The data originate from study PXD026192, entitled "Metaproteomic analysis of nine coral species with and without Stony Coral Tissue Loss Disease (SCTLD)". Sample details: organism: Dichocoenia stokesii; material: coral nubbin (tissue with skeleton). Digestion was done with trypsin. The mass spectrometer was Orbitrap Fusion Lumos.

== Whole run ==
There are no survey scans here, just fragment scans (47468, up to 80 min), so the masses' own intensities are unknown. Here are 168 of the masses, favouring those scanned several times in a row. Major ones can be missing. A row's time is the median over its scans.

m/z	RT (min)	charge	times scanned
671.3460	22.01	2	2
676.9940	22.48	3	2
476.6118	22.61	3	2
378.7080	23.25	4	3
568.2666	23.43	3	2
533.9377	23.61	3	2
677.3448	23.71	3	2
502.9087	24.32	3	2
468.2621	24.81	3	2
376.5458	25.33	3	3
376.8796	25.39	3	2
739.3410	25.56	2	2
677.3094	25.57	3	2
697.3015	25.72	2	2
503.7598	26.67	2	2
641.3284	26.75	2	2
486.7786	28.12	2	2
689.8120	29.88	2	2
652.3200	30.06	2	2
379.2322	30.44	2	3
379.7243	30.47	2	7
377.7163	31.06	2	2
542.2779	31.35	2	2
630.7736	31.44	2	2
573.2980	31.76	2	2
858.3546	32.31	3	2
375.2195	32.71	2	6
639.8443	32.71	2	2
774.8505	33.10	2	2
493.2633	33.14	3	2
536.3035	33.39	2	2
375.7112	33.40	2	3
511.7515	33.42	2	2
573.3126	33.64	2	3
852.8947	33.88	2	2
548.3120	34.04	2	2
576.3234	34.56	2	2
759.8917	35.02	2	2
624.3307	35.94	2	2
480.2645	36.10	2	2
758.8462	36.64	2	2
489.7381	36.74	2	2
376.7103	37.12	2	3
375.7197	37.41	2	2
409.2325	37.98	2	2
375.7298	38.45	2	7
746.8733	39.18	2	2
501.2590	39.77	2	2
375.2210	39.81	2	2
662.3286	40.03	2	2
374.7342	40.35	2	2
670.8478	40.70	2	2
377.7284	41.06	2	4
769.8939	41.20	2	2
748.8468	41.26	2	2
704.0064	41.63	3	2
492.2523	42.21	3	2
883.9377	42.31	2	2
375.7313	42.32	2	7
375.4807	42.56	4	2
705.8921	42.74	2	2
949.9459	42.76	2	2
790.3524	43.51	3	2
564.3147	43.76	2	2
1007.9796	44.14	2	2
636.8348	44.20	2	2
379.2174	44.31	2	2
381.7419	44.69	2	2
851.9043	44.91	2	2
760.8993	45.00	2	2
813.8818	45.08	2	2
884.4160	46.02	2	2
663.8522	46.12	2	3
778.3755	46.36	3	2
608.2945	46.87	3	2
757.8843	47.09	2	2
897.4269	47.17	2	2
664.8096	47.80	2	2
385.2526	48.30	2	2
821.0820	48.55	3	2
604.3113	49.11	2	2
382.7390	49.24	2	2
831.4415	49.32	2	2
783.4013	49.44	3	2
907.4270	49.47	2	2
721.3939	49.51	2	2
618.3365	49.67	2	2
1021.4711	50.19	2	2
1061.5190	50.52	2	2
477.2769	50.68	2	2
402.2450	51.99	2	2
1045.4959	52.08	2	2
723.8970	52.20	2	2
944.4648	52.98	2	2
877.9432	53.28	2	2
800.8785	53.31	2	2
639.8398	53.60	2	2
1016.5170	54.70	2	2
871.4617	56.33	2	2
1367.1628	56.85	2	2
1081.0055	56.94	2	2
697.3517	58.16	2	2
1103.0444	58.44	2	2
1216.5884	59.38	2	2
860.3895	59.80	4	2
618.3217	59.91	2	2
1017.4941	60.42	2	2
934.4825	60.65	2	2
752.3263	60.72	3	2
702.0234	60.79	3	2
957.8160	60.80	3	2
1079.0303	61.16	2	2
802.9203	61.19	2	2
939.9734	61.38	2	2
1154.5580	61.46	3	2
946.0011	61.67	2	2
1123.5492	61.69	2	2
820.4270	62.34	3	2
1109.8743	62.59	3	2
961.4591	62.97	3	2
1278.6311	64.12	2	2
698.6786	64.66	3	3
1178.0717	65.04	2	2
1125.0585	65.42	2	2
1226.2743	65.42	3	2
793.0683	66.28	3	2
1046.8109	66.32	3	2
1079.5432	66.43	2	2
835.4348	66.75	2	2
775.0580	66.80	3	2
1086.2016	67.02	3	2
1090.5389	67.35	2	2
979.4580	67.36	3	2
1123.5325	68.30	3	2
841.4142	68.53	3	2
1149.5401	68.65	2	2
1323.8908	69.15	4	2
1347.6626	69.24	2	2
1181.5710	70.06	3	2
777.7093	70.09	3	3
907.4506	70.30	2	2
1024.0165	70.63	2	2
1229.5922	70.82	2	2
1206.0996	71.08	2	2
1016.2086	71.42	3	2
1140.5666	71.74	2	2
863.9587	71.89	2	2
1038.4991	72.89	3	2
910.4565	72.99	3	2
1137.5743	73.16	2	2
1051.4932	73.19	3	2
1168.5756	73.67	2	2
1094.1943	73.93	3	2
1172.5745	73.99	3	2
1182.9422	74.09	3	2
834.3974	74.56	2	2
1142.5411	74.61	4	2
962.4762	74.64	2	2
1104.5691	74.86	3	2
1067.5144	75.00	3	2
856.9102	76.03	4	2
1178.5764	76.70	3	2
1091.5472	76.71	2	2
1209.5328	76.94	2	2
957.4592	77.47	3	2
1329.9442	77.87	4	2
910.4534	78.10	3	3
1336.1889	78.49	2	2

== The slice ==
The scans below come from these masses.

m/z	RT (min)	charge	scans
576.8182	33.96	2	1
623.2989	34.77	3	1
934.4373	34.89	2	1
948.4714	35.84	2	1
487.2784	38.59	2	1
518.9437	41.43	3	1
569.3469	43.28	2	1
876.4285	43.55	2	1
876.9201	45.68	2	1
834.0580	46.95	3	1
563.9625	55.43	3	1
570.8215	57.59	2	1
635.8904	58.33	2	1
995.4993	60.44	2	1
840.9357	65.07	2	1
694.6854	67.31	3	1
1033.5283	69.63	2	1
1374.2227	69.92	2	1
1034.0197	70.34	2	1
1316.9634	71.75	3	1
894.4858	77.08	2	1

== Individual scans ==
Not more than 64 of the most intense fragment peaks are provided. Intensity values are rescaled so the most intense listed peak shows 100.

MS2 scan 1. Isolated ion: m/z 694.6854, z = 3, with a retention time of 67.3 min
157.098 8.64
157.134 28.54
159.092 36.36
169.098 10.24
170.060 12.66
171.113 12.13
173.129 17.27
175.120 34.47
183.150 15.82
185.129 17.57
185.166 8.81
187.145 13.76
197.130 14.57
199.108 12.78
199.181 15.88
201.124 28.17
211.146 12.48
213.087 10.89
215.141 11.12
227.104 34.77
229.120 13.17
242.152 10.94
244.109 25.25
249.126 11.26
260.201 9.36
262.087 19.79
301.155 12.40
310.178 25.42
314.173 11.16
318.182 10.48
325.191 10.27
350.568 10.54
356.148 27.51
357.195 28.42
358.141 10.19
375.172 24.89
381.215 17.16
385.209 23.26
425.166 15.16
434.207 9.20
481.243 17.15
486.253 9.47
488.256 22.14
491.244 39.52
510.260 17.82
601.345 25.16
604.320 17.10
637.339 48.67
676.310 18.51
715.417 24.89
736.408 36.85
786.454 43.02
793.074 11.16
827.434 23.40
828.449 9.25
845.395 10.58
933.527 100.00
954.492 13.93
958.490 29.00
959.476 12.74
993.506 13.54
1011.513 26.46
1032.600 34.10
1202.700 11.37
Peptide call: NM[Oxidation]IILPEMIGSMVGVYNGK (confident, 99%)
Peaks accounted for: 262.087 b2, 301.155 y3-17, 318.182 y3, 358.141 b3-17, 375.172 b3, 434.207 int(GVYN), 481.243 y4, 488.256 b4, 601.345 b5, 637.339 y6, 736.408 y7, 827.434 b7, 954.492 y9, 958.490 b8, 993.506 y10-18, 1011.513 y10

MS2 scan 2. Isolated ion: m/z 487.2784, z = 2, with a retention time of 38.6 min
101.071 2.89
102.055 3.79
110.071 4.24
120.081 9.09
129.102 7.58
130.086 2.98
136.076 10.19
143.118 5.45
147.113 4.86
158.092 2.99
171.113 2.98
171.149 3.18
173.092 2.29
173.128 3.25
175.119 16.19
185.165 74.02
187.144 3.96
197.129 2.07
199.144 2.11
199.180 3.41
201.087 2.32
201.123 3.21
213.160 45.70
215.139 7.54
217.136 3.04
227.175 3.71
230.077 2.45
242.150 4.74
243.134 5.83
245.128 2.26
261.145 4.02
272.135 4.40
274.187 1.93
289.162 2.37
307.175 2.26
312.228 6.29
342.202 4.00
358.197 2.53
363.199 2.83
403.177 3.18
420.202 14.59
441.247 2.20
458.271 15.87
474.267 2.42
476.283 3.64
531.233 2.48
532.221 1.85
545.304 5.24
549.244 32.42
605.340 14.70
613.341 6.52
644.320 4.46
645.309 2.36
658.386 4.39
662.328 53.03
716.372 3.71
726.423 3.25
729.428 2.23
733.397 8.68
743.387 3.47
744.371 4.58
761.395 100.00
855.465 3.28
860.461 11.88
Peptide call: LVVLEMNR (confident, 99%)
Peaks accounted for: 102.055 immonium E, 158.092 y1-17, 171.149 int(VV-28), 175.119 y1, 185.165 a2, 199.144 int(VV), 213.160 b2, 215.139 int(LE-28), 243.134 int(LE), 272.135 y2-17, 289.162 y2, 312.228 b3, 342.202 int(VLE), 403.177 y3-17, 420.202 y3, 531.233 y4-18, 532.221 y4-17, 549.244 y4, 644.320 y5-18, 662.328 y5, 743.387 y6-18, 744.371 y6-17, 761.395 y6, 860.461 y7
Likely interfering peptide: AGLQFPVSR, 2+, precursor 487.77. Ions: 242.150 b3, 458.271 y4, 605.340 y5, 733.397 y6

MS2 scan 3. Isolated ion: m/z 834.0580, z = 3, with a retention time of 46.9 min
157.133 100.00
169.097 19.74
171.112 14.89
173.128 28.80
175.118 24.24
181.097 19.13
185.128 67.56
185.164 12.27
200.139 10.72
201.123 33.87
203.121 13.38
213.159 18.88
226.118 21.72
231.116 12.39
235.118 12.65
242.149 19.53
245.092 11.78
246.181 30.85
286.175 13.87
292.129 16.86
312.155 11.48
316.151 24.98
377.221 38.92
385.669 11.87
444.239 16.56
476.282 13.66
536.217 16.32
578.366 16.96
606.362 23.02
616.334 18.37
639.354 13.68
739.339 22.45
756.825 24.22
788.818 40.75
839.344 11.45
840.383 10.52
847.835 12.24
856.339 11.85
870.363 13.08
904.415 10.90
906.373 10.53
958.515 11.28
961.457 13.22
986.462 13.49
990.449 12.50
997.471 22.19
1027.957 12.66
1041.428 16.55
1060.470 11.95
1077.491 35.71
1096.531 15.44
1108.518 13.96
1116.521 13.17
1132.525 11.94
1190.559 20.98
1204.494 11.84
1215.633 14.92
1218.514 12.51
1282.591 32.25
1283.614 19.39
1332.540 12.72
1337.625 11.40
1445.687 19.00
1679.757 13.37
Peptide call: AITPMGTFPHYGEVNEDYVMVK via the M+2 peak (fairly confident, 90%)
Peaks accounted for: 157.133 a2, 185.128 b2, 246.181 y2, 286.175 b3, 377.221 y3, 476.282 y4, 639.354 y5, 840.383 y14^2+, 997.471 y8, 1096.531 y9, 1282.591 y11, 1445.687 y12, 1679.757 y14

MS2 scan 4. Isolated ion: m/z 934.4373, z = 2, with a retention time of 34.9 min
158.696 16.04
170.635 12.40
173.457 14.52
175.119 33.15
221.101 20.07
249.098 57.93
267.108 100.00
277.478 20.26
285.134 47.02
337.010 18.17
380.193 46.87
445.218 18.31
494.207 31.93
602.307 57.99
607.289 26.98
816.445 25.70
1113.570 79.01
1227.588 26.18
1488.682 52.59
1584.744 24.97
Peptide call: EHITC[Carbamidomethyl]NPAETIPMAQR (fairly confident, 90%)
Peaks accounted for: 175.119 y1, 249.098 b2-18, 267.108 b2, 380.193 b3, 602.307 y5, 816.445 y7, 1113.570 y10, 1488.682 y13, 1584.744 y14-17

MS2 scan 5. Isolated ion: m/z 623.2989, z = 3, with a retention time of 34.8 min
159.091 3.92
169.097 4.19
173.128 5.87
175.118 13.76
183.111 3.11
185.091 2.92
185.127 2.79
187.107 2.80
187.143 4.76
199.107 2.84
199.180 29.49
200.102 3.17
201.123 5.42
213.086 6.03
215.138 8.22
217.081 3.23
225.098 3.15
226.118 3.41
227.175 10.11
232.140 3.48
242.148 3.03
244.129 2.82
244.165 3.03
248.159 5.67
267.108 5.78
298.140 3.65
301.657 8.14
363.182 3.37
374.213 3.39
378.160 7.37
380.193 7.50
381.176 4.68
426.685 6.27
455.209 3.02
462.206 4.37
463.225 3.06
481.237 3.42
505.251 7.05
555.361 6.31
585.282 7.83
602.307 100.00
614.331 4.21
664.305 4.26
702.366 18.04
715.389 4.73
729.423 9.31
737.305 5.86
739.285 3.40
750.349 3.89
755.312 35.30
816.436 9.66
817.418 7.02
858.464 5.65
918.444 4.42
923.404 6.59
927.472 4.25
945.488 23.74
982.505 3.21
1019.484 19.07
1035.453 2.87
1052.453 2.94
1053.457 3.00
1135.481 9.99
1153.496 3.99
Same neutral mass as scan 4, at another charge and at about the same time. Recurring here: that scan's b2, b3, y1, y5 and y7.
Peptide call: EHITC[Carbamidomethyl]NPAETIPMAQR (confident, 99%)
Peaks accounted for: 169.097 int(PA), 175.118 y1, 187.143 int(IT-28), 200.102 int(AQ), 215.138 int(IT), 267.108 b2, 298.140 int(PAE), 301.657 y5^2+, 374.213 y3, 378.160 b6^2+, 380.193 b3, 426.685 b7^2+, 462.206 b8^2+, 463.225 b4-18, 481.237 b4, 505.251 y4, 585.282 y5-17, 602.307 y5, 715.389 y6, 737.305 b6-18, 755.312 b6, 816.436 y7, 923.404 b8, 927.472 y8-18, 945.488 y8, 1052.453 b9, 1053.457 b9 iso1, 1135.481 b10-18, 1153.496 b10

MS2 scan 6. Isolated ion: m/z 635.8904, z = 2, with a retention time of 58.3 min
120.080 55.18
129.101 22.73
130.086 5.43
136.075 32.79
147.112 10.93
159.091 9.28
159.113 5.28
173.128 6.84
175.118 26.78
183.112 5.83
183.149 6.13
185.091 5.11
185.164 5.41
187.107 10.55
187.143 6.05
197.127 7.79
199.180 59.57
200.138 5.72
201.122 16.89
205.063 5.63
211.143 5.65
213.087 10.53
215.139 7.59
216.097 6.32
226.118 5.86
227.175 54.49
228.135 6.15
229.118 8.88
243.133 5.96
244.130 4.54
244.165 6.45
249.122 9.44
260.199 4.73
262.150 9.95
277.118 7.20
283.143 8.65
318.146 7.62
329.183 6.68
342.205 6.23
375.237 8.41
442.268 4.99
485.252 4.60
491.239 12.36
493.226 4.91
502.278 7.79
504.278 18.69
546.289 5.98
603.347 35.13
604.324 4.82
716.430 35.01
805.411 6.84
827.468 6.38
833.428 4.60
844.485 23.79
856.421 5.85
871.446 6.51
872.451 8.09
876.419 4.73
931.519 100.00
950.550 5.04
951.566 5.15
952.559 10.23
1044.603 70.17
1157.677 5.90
Peptide call: LLISQLVELSR (confident, 99%)
Peaks accounted for: 173.128 int(IS-28), 175.118 y1, 183.112 int(IS-18), 199.180 a2, 201.122 int(IS), 215.139 int(EL-28), 216.097 int(SQ), 227.175 b2, 229.118 int(VE), 243.133 int(EL), 262.150 y2, 329.183 int(ISQ), 375.237 y3, 442.268 int(LISQ), 504.278 y4, 603.347 y5, 716.430 y6, 827.468 y7-17, 844.485 y7, 931.519 y8, 1044.603 y9, 1157.677 y10

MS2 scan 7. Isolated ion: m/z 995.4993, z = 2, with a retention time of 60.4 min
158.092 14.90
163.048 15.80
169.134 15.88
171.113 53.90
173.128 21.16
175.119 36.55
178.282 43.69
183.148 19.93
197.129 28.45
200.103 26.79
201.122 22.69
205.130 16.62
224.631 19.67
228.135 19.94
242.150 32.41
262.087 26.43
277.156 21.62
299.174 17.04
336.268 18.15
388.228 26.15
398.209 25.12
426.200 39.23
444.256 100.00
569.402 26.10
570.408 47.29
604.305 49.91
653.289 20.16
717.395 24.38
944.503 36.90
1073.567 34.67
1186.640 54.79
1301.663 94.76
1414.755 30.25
Peptide call: VTTC[Carbamidomethyl]NLDLENLITDVNR (confident, 99%)
Peaks accounted for: 158.092 y1-17, 173.128 a2, 175.119 y1, 201.122 b2, 228.135 int(NL), 262.087 int(TC[Carbamidomethyl]), 388.228 y3, 604.305 y5, 717.395 y6, 944.503 y8, 1073.567 y9, 1186.640 y10, 1301.663 y11, 1414.755 y12

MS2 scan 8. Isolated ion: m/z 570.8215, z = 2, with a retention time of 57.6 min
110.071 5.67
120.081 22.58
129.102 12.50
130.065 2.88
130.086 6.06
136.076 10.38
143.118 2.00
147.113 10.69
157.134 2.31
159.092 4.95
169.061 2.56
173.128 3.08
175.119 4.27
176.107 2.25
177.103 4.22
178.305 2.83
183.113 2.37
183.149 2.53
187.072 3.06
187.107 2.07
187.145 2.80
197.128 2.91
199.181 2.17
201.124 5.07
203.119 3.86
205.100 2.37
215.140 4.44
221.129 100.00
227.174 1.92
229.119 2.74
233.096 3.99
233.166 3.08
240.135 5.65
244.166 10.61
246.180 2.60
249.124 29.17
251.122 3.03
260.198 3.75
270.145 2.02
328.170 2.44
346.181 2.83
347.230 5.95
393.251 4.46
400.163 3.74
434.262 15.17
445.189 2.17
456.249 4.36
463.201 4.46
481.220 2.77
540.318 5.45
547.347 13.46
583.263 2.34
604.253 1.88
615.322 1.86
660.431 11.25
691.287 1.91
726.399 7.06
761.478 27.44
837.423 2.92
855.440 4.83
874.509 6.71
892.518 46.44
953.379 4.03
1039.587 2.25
Peptide call: TFMTILSSLK (confident, 99%)
Peaks accounted for: 120.081 immonium F, 129.102 y1-18, 130.086 y1-17, 147.113 y1, 173.128 int(LS-28), 183.113 int(LS-18), 187.145 int(TI-28), 197.128 int(TI-18), 199.181 int(IL-28), 201.124 int(LS), 205.100 int(MT-28), 215.140 int(TI), 221.129 a2, 227.174 int(IL), 233.096 int(MT), 249.124 b2, 260.198 y2, 328.170 int(MTI-18), 346.181 int(MTI), 347.230 y3, 434.262 y4, 463.201 b4-18, 547.347 y5, 660.431 y6, 761.478 y7, 874.509 y8-18, 892.518 y8, 1039.587 y9

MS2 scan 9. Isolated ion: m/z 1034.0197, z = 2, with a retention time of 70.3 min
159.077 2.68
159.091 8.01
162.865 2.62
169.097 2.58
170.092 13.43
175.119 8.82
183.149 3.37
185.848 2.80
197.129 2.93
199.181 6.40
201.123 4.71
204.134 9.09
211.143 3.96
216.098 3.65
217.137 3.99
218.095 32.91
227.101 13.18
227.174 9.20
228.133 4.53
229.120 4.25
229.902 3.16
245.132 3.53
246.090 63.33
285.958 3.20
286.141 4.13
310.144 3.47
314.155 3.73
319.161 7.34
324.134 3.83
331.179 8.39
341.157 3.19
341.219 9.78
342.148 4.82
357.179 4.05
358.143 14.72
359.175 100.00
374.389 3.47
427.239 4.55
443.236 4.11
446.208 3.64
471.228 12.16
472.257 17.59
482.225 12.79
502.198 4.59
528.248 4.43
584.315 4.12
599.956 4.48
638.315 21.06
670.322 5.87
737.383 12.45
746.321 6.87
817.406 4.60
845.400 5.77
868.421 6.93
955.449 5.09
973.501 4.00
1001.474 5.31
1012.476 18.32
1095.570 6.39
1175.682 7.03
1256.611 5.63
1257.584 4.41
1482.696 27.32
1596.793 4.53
Peptide call: NMIILPEMIGSMVGVYN[Deamidated]GK (confident, 99%)
Peaks accounted for: 183.149 int(LP-28), 199.181 int(II-28), 204.134 y2, 211.143 int(LP), 217.137 int(MI-28), 218.095 a2, 227.101 int(PE), 227.174 int(II), 245.132 int(MI), 246.090 b2, 319.161 y3, 331.179 a3, 342.148 b3-17, 358.143 int(PEM), 359.175 b3, 471.228 int(LPEM), 472.257 b4, 482.225 y4, 528.248 int(PEMIG), 638.315 y6, 737.383 y7, 868.421 y8, 955.449 y9, 1012.476 y10, 1256.611 y12, 1482.696 y14

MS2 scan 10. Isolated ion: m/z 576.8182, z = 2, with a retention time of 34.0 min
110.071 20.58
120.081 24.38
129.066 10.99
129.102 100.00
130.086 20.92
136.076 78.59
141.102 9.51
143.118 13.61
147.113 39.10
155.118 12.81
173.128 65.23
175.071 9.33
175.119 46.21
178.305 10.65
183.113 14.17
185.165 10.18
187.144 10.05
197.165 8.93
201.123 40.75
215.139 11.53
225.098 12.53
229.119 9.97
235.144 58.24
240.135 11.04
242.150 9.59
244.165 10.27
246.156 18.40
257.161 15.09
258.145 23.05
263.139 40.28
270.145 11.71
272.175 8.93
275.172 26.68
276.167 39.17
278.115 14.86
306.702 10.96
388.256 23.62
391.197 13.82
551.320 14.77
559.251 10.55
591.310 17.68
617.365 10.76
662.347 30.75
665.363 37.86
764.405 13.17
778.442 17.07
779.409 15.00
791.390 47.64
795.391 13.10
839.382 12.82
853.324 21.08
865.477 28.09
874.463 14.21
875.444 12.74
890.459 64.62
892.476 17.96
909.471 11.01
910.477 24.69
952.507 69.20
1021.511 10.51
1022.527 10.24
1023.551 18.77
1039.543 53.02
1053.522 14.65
Peptide call: LSSSINYLQK (confident, 99%)
Peaks accounted for: 129.102 y1-18, 130.086 y1-17, 136.076 immonium Y, 147.113 y1, 173.128 a2, 183.113 b2-18, 201.123 b2, 257.161 y2-18, 258.145 y2-17, 270.145 b3-18, 275.172 y2, 388.256 y3, 391.197 int(INY), 551.320 y4, 665.363 y5, 778.442 y6, 865.477 y7, 952.507 y8, 1022.527 y9-17, 1039.543 y9

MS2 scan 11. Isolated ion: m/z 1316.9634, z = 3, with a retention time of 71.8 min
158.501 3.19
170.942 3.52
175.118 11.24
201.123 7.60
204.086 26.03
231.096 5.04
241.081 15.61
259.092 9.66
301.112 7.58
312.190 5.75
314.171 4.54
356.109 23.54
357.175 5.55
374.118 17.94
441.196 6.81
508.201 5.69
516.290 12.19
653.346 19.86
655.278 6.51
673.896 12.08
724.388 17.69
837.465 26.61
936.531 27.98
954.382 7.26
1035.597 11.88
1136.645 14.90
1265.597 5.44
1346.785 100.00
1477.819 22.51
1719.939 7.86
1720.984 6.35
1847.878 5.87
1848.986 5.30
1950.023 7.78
Peptide call: EEDIGAGDQGLMFGYATDETEELMPLTVVLAHNLNR (fairly confident, 90%)
Peaks accounted for: 175.118 y1, 201.123 int(TV), 231.096 a2, 241.081 b2-18, 259.092 b2, 301.112 int(GDQ), 312.190 int(PLT), 356.109 b3-18, 357.175 int(DIGA), 374.118 b3, 516.290 y4, 653.346 y5, 673.896 y12^2+, 724.388 y6, 837.465 y7, 936.531 y8, 954.382 b10-18, 1035.597 y9, 1136.645 y10, 1346.785 y12, 1477.819 y13, 1719.939 y15, 1848.986 y16, 1950.023 y17

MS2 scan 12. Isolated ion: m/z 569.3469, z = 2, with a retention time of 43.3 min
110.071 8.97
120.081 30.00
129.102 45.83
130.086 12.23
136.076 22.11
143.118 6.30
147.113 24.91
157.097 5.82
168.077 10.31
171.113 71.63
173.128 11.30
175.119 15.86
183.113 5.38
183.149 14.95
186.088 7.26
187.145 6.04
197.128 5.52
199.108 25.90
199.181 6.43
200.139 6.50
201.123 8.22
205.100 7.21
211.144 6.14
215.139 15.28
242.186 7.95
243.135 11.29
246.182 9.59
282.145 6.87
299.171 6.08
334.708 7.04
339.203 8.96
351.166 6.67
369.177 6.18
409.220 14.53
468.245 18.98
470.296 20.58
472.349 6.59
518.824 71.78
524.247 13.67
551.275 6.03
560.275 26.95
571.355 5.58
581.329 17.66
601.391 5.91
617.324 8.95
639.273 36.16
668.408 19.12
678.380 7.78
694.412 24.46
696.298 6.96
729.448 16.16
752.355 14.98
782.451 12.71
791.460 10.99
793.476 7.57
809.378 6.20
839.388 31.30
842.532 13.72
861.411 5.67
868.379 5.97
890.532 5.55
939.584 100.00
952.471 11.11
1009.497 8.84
Peptide call: TPPIQEILVK (confident, 99%)
Peaks accounted for: 129.102 y1-18, 130.086 y1-17, 147.113 y1, 171.113 a2, 199.108 b2, 246.182 y2, 339.203 int(PIQ), 468.245 int(PIQE), 470.296 y8^2+, 472.349 y4, 518.824 y9^2+, 581.329 int(PIQEI), 601.391 y5, 678.380 int(PPIQEI), 694.412 int(PIQEIL), 729.448 y6, 842.532 y7, 939.584 y8

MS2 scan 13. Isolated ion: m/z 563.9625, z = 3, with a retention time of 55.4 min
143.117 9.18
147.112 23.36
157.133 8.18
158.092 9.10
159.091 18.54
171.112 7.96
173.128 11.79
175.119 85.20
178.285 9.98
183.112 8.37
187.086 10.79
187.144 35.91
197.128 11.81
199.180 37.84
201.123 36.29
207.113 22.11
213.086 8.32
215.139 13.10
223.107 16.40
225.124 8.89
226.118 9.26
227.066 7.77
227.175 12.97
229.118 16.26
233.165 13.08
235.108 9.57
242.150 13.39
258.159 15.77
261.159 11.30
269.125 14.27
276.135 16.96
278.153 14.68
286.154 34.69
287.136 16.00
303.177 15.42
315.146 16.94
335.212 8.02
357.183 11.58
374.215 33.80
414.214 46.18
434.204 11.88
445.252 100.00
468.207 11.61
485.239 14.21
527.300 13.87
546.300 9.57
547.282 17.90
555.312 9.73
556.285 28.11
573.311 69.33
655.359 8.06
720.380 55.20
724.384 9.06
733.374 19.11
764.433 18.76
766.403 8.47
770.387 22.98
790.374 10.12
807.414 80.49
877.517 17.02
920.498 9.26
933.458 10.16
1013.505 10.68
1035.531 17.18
Peptide call: VWQLQDLSFQAAQR (confident, 99%)
Peaks accounted for: 158.092 y1-17, 159.091 immonium W, 173.128 int(LS-28), 175.119 y1, 183.112 int(LS-18), 201.123 int(LS), 207.113 int(SF-28), 229.118 int(DL), 235.108 int(SF), 242.150 int(QL), 258.159 a2, 276.135 int(FQ), 286.154 b2, 303.177 y2, 315.146 int(WQ), 374.215 y3, 414.214 b3, 434.204 int(SFQA), 445.252 y4, 485.239 int(QLQD), 527.300 b4, 556.285 y5-17, 573.311 y5, 655.359 b5, 720.380 y6, 770.387 b6, 807.414 y7, 920.498 y8, 1035.531 y9

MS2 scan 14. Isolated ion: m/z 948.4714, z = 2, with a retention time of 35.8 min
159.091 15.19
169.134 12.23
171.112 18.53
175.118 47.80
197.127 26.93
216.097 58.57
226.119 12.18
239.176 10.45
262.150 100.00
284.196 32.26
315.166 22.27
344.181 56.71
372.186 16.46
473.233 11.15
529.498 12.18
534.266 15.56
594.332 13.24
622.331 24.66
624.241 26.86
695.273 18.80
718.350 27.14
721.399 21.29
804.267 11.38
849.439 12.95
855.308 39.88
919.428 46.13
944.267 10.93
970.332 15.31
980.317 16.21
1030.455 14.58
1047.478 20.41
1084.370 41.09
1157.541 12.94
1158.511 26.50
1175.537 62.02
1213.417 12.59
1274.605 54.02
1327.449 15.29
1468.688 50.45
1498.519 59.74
Peptide call: TNVLGHVQQGGSPSPFDR (confident, 99%)
Peaks accounted for: 171.112 int(LG), 175.118 y1, 216.097 b2, 315.166 b3, 534.266 y4, 594.332 a6, 622.331 b6, 718.350 y6, 721.399 b7, 919.428 y9, 1030.455 y10-17, 1047.478 y10, 1157.541 y11-18, 1158.511 y11-17, 1175.537 y11, 1274.605 y12, 1468.688 y14

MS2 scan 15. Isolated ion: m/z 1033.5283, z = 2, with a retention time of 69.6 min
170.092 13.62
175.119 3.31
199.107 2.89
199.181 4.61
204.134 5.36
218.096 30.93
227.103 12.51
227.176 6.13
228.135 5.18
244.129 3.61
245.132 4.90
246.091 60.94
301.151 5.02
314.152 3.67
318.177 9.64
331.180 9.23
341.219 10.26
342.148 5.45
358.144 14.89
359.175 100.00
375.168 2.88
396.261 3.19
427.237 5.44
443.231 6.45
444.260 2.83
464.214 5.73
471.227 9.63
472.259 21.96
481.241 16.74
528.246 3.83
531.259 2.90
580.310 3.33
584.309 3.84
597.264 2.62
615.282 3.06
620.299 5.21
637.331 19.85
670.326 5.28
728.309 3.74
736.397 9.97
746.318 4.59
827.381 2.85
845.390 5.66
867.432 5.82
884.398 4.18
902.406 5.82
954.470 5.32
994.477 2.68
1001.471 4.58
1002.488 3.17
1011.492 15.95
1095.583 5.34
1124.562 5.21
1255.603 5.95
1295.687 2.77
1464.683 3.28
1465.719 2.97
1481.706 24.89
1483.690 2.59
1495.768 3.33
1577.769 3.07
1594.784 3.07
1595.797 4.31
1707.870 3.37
Relative to scan 9, the neutral mass is about 0.98 Da lighter. The peaks in common include scan 9's b2, b3, b4 and y2. Shifted by that mass: that scan's y3 to 318.177, y4 to 481.241, y6 to 637.331, y7 to 736.397, y8 to 867.432.
Peptide call: NMIILPEMIGSMVGVYNGK (confident, 99%)
Peaks accounted for: 199.107 int(PE-28), 199.181 int(II-28), 204.134 y2, 218.096 a2, 227.103 int(PE), 227.176 int(II), 245.132 int(MI), 246.091 b2, 301.151 y3-17, 318.177 y3, 331.180 a3, 342.148 b3-17, 358.144 int(PEM), 359.175 b3, 375.168 int(GSMV), 444.260 a4, 464.214 y4-17, 471.227 int(LPEM), 472.259 b4, 481.241 y4, 528.246 int(PEMIG), 580.310 y5, 615.282 int(PEMIGS), 620.299 y6-17, 637.331 y6, 736.397 y7, 867.432 y8, 954.470 y9, 994.477 y10-17, 1011.492 y10, 1124.562 y11, 1255.603 y12, 1464.683 y14-17, 1481.706 y14, 1577.769 y15-17, 1594.784 y15, 1595.797 y15 iso1, 1707.870 y16

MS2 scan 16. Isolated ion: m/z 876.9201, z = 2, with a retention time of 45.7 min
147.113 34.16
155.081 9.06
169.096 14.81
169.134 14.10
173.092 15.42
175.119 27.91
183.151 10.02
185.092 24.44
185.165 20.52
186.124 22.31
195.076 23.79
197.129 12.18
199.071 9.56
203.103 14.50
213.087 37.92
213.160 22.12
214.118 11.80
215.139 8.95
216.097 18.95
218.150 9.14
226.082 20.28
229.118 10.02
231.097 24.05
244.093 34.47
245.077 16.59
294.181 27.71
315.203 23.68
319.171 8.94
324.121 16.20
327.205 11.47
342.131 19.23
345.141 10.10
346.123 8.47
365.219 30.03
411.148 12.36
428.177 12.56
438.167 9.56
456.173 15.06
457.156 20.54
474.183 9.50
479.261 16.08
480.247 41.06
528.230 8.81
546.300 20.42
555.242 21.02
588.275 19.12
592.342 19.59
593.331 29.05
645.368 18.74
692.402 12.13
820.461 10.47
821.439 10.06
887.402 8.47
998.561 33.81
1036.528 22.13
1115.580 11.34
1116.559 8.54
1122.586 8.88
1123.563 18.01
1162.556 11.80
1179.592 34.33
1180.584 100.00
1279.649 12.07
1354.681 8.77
Peptide call: ETENVGSSQEVIN[Deamidated]AFK (fairly confident, 95%)
Peaks accounted for: 147.113 y1, 185.165 int(VI-28), 186.124 int(NV-28), 203.103 a2, 213.087 b2-18, 213.160 int(VI), 214.118 int(NV), 216.097 int(SQ), 226.082 int(EN-18), 229.118 int(EV), 231.097 b2, 244.093 int(EN), 294.181 y2, 342.131 b3-18, 345.141 int(TEN), 365.219 y3, 456.173 b4-18, 457.156 b4-17, 474.183 b4, 480.247 y4, 555.242 b5-18, 593.331 y5, 692.402 y6, 821.439 y7, 1036.528 y9, 1123.563 y10, 1180.584 y11, 1279.649 y12

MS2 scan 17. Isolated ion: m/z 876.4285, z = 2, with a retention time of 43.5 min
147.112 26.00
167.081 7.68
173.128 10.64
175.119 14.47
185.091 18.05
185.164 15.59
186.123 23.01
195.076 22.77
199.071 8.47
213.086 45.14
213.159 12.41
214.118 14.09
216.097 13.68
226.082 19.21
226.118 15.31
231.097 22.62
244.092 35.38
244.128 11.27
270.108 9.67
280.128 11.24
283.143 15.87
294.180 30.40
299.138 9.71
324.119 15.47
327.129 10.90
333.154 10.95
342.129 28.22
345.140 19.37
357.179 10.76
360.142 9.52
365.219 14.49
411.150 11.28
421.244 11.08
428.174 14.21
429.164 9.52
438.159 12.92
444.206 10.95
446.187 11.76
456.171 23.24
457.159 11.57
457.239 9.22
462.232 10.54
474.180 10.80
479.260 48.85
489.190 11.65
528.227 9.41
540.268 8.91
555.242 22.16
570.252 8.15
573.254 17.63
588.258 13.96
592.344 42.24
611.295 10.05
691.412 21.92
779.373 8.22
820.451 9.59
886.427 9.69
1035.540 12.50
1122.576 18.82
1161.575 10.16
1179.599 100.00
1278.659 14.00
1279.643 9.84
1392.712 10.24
Against scan 16, the neutral mass is about 0.98 Da lighter. The peaks in common include that scan's b2, b4, y1, y2 and y3. Shifted by that mass: that scan's y4 to 479.260, y5 to 592.344, y6 to 691.412, y7 to 820.451, y9 to 1035.540.
Peptide call: ETENVGSSQEVINAFK (confident, 99%)
Peaks accounted for: 147.112 y1, 185.164 int(VI-28), 186.123 int(NV-28), 213.086 b2-18, 213.159 int(VI), 214.118 int(NV), 216.097 int(SQ), 226.082 int(EN-18), 226.118 int(VGS-18), 231.097 b2, 244.092 int(EN), 244.128 int(VGS), 294.180 y2, 327.129 int(TEN-18), 333.154 int(NAF), 342.129 b3-18, 345.140 int(TEN), 357.179 int(QEV), 360.142 b3, 365.219 y3, 444.206 int(TENV), 446.187 a4, 456.171 b4-18, 457.159 b4-17, 462.232 y4-17, 474.180 b4, 479.260 y4, 555.242 b5-18, 573.254 b5, 592.344 y5, 691.412 y6, 820.451 y7, 1035.540 y9, 1122.576 y10, 1161.575 y11-18, 1179.599 y11, 1278.659 y12, 1392.712 y13

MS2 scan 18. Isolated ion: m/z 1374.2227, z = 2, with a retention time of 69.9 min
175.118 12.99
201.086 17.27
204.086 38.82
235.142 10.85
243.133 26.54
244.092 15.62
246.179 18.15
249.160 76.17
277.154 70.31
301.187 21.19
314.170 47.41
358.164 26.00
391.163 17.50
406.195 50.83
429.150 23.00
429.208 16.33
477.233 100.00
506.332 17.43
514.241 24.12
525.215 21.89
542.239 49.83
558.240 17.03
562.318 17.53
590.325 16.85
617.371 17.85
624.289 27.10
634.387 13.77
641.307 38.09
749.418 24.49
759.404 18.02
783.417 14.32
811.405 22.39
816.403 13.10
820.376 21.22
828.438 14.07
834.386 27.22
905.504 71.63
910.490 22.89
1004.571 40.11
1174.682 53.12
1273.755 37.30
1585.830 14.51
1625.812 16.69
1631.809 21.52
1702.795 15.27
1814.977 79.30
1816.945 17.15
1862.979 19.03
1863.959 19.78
Peptide call: no reliable match

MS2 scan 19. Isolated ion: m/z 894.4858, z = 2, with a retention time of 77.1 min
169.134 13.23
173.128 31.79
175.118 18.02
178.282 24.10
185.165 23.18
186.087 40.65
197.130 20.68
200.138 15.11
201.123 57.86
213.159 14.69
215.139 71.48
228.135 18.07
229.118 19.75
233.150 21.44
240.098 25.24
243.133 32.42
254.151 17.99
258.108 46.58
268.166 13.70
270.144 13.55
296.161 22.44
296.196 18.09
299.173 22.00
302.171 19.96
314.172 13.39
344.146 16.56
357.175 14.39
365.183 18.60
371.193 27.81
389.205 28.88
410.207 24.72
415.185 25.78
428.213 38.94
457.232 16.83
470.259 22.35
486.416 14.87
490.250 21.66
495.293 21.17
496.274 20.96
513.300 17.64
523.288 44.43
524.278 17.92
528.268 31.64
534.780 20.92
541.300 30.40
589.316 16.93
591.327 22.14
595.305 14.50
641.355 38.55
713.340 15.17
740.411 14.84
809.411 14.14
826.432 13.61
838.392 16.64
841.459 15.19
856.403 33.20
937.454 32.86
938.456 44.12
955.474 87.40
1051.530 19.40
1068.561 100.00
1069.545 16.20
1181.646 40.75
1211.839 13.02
Peptide call: ELANIAEDVIIVTSSLT (confident, 99%)
Peaks accounted for: 173.128 int(VT-28), 185.165 int(VI-28), 186.087 int(AN), 200.138 int(NI-28), 201.123 int(VT), 213.159 int(VI), 215.139 a2, 228.135 int(NI), 233.150 y2, 243.133 b2, 296.161 b3-18, 299.173 int(LAN), 302.171 y3-18, 314.172 b3, 344.146 int(EDV), 389.205 y4-18, 410.207 b4-18, 415.185 int(AEDV), 428.213 b4, 457.232 int(EDVI), 490.250 y5-18, 513.300 a5, 523.288 b5-18, 524.278 b5-17, 541.300 b5, 589.316 y6-18, 595.305 b6-17, 838.392 b8-18, 856.403 b8, 937.454 b9-18, 938.456 b9-17, 955.474 b9, 1051.530 b10-17, 1068.561 b10, 1181.646 b11

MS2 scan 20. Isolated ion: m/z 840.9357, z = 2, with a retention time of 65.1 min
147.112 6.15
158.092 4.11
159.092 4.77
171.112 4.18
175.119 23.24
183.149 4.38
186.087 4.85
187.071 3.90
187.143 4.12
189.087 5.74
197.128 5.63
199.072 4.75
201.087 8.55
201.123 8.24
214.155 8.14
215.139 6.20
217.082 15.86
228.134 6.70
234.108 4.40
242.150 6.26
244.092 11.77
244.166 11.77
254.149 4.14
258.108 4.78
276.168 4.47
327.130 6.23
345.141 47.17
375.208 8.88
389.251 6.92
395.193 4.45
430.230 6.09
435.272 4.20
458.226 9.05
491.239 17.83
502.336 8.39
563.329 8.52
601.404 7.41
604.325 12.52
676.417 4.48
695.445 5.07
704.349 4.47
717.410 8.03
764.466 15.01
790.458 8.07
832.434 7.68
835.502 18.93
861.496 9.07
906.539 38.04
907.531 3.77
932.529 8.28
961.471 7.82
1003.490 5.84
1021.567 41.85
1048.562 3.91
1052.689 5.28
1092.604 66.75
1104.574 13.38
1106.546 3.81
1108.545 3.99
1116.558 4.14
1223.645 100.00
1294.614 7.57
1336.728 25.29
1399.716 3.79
Peptide call: unknown

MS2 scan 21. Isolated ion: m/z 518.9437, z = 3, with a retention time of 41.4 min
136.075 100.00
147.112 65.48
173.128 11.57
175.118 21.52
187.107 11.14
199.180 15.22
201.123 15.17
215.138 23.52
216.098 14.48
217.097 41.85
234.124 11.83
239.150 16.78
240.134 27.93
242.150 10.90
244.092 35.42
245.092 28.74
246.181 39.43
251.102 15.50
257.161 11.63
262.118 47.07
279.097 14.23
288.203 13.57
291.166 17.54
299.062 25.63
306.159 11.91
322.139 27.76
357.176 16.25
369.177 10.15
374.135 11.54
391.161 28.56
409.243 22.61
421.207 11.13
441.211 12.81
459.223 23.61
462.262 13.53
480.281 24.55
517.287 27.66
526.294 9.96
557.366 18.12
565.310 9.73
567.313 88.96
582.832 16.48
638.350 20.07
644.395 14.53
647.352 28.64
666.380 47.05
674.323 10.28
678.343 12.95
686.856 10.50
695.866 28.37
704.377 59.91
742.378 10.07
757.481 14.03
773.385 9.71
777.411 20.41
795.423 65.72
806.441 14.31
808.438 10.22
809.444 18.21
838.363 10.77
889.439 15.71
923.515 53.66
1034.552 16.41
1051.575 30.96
Peptide call: no confident match

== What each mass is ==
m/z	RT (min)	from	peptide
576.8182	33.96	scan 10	LSSSINYLQK
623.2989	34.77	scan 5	EHITC[Carbamidomethyl]NPAETIPMAQR
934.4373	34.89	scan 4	EHITC[Carbamidomethyl]NPAETIPMAQR
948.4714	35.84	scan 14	TNVLGHVQQGGSPSPFDR
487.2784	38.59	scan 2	LVVLEMNR
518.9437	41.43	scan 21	unknown
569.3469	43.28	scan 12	TPPIQEILVK
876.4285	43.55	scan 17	ETENVGSSQEVINAFK
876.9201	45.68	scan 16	ETENVGSSQEVIN[Deamidated]AFK
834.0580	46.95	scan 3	AITPMGTFPHYGEVNEDYVMVK via the M+2 peak
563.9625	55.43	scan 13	VWQLQDLSFQAAQR
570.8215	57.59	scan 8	TFMTILSSLK
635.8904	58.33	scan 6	LLISQLVELSR
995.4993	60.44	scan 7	VTTC[Carbamidomethyl]NLDLENLITDVNR
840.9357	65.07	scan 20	unknown
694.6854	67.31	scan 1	NM[Oxidation]IILPEMIGSMVGVYNGK
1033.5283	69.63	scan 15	NMIILPEMIGSMVGVYNGK
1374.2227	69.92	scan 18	unknown
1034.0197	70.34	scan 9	NMIILPEMIGSMVGVYN[Deamidated]GK
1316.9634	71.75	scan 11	EEDIGAGDQGLMFGYATDETEELMPLTVVLAHNLNR
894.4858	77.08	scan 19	ELANIAEDVIIVTSSLT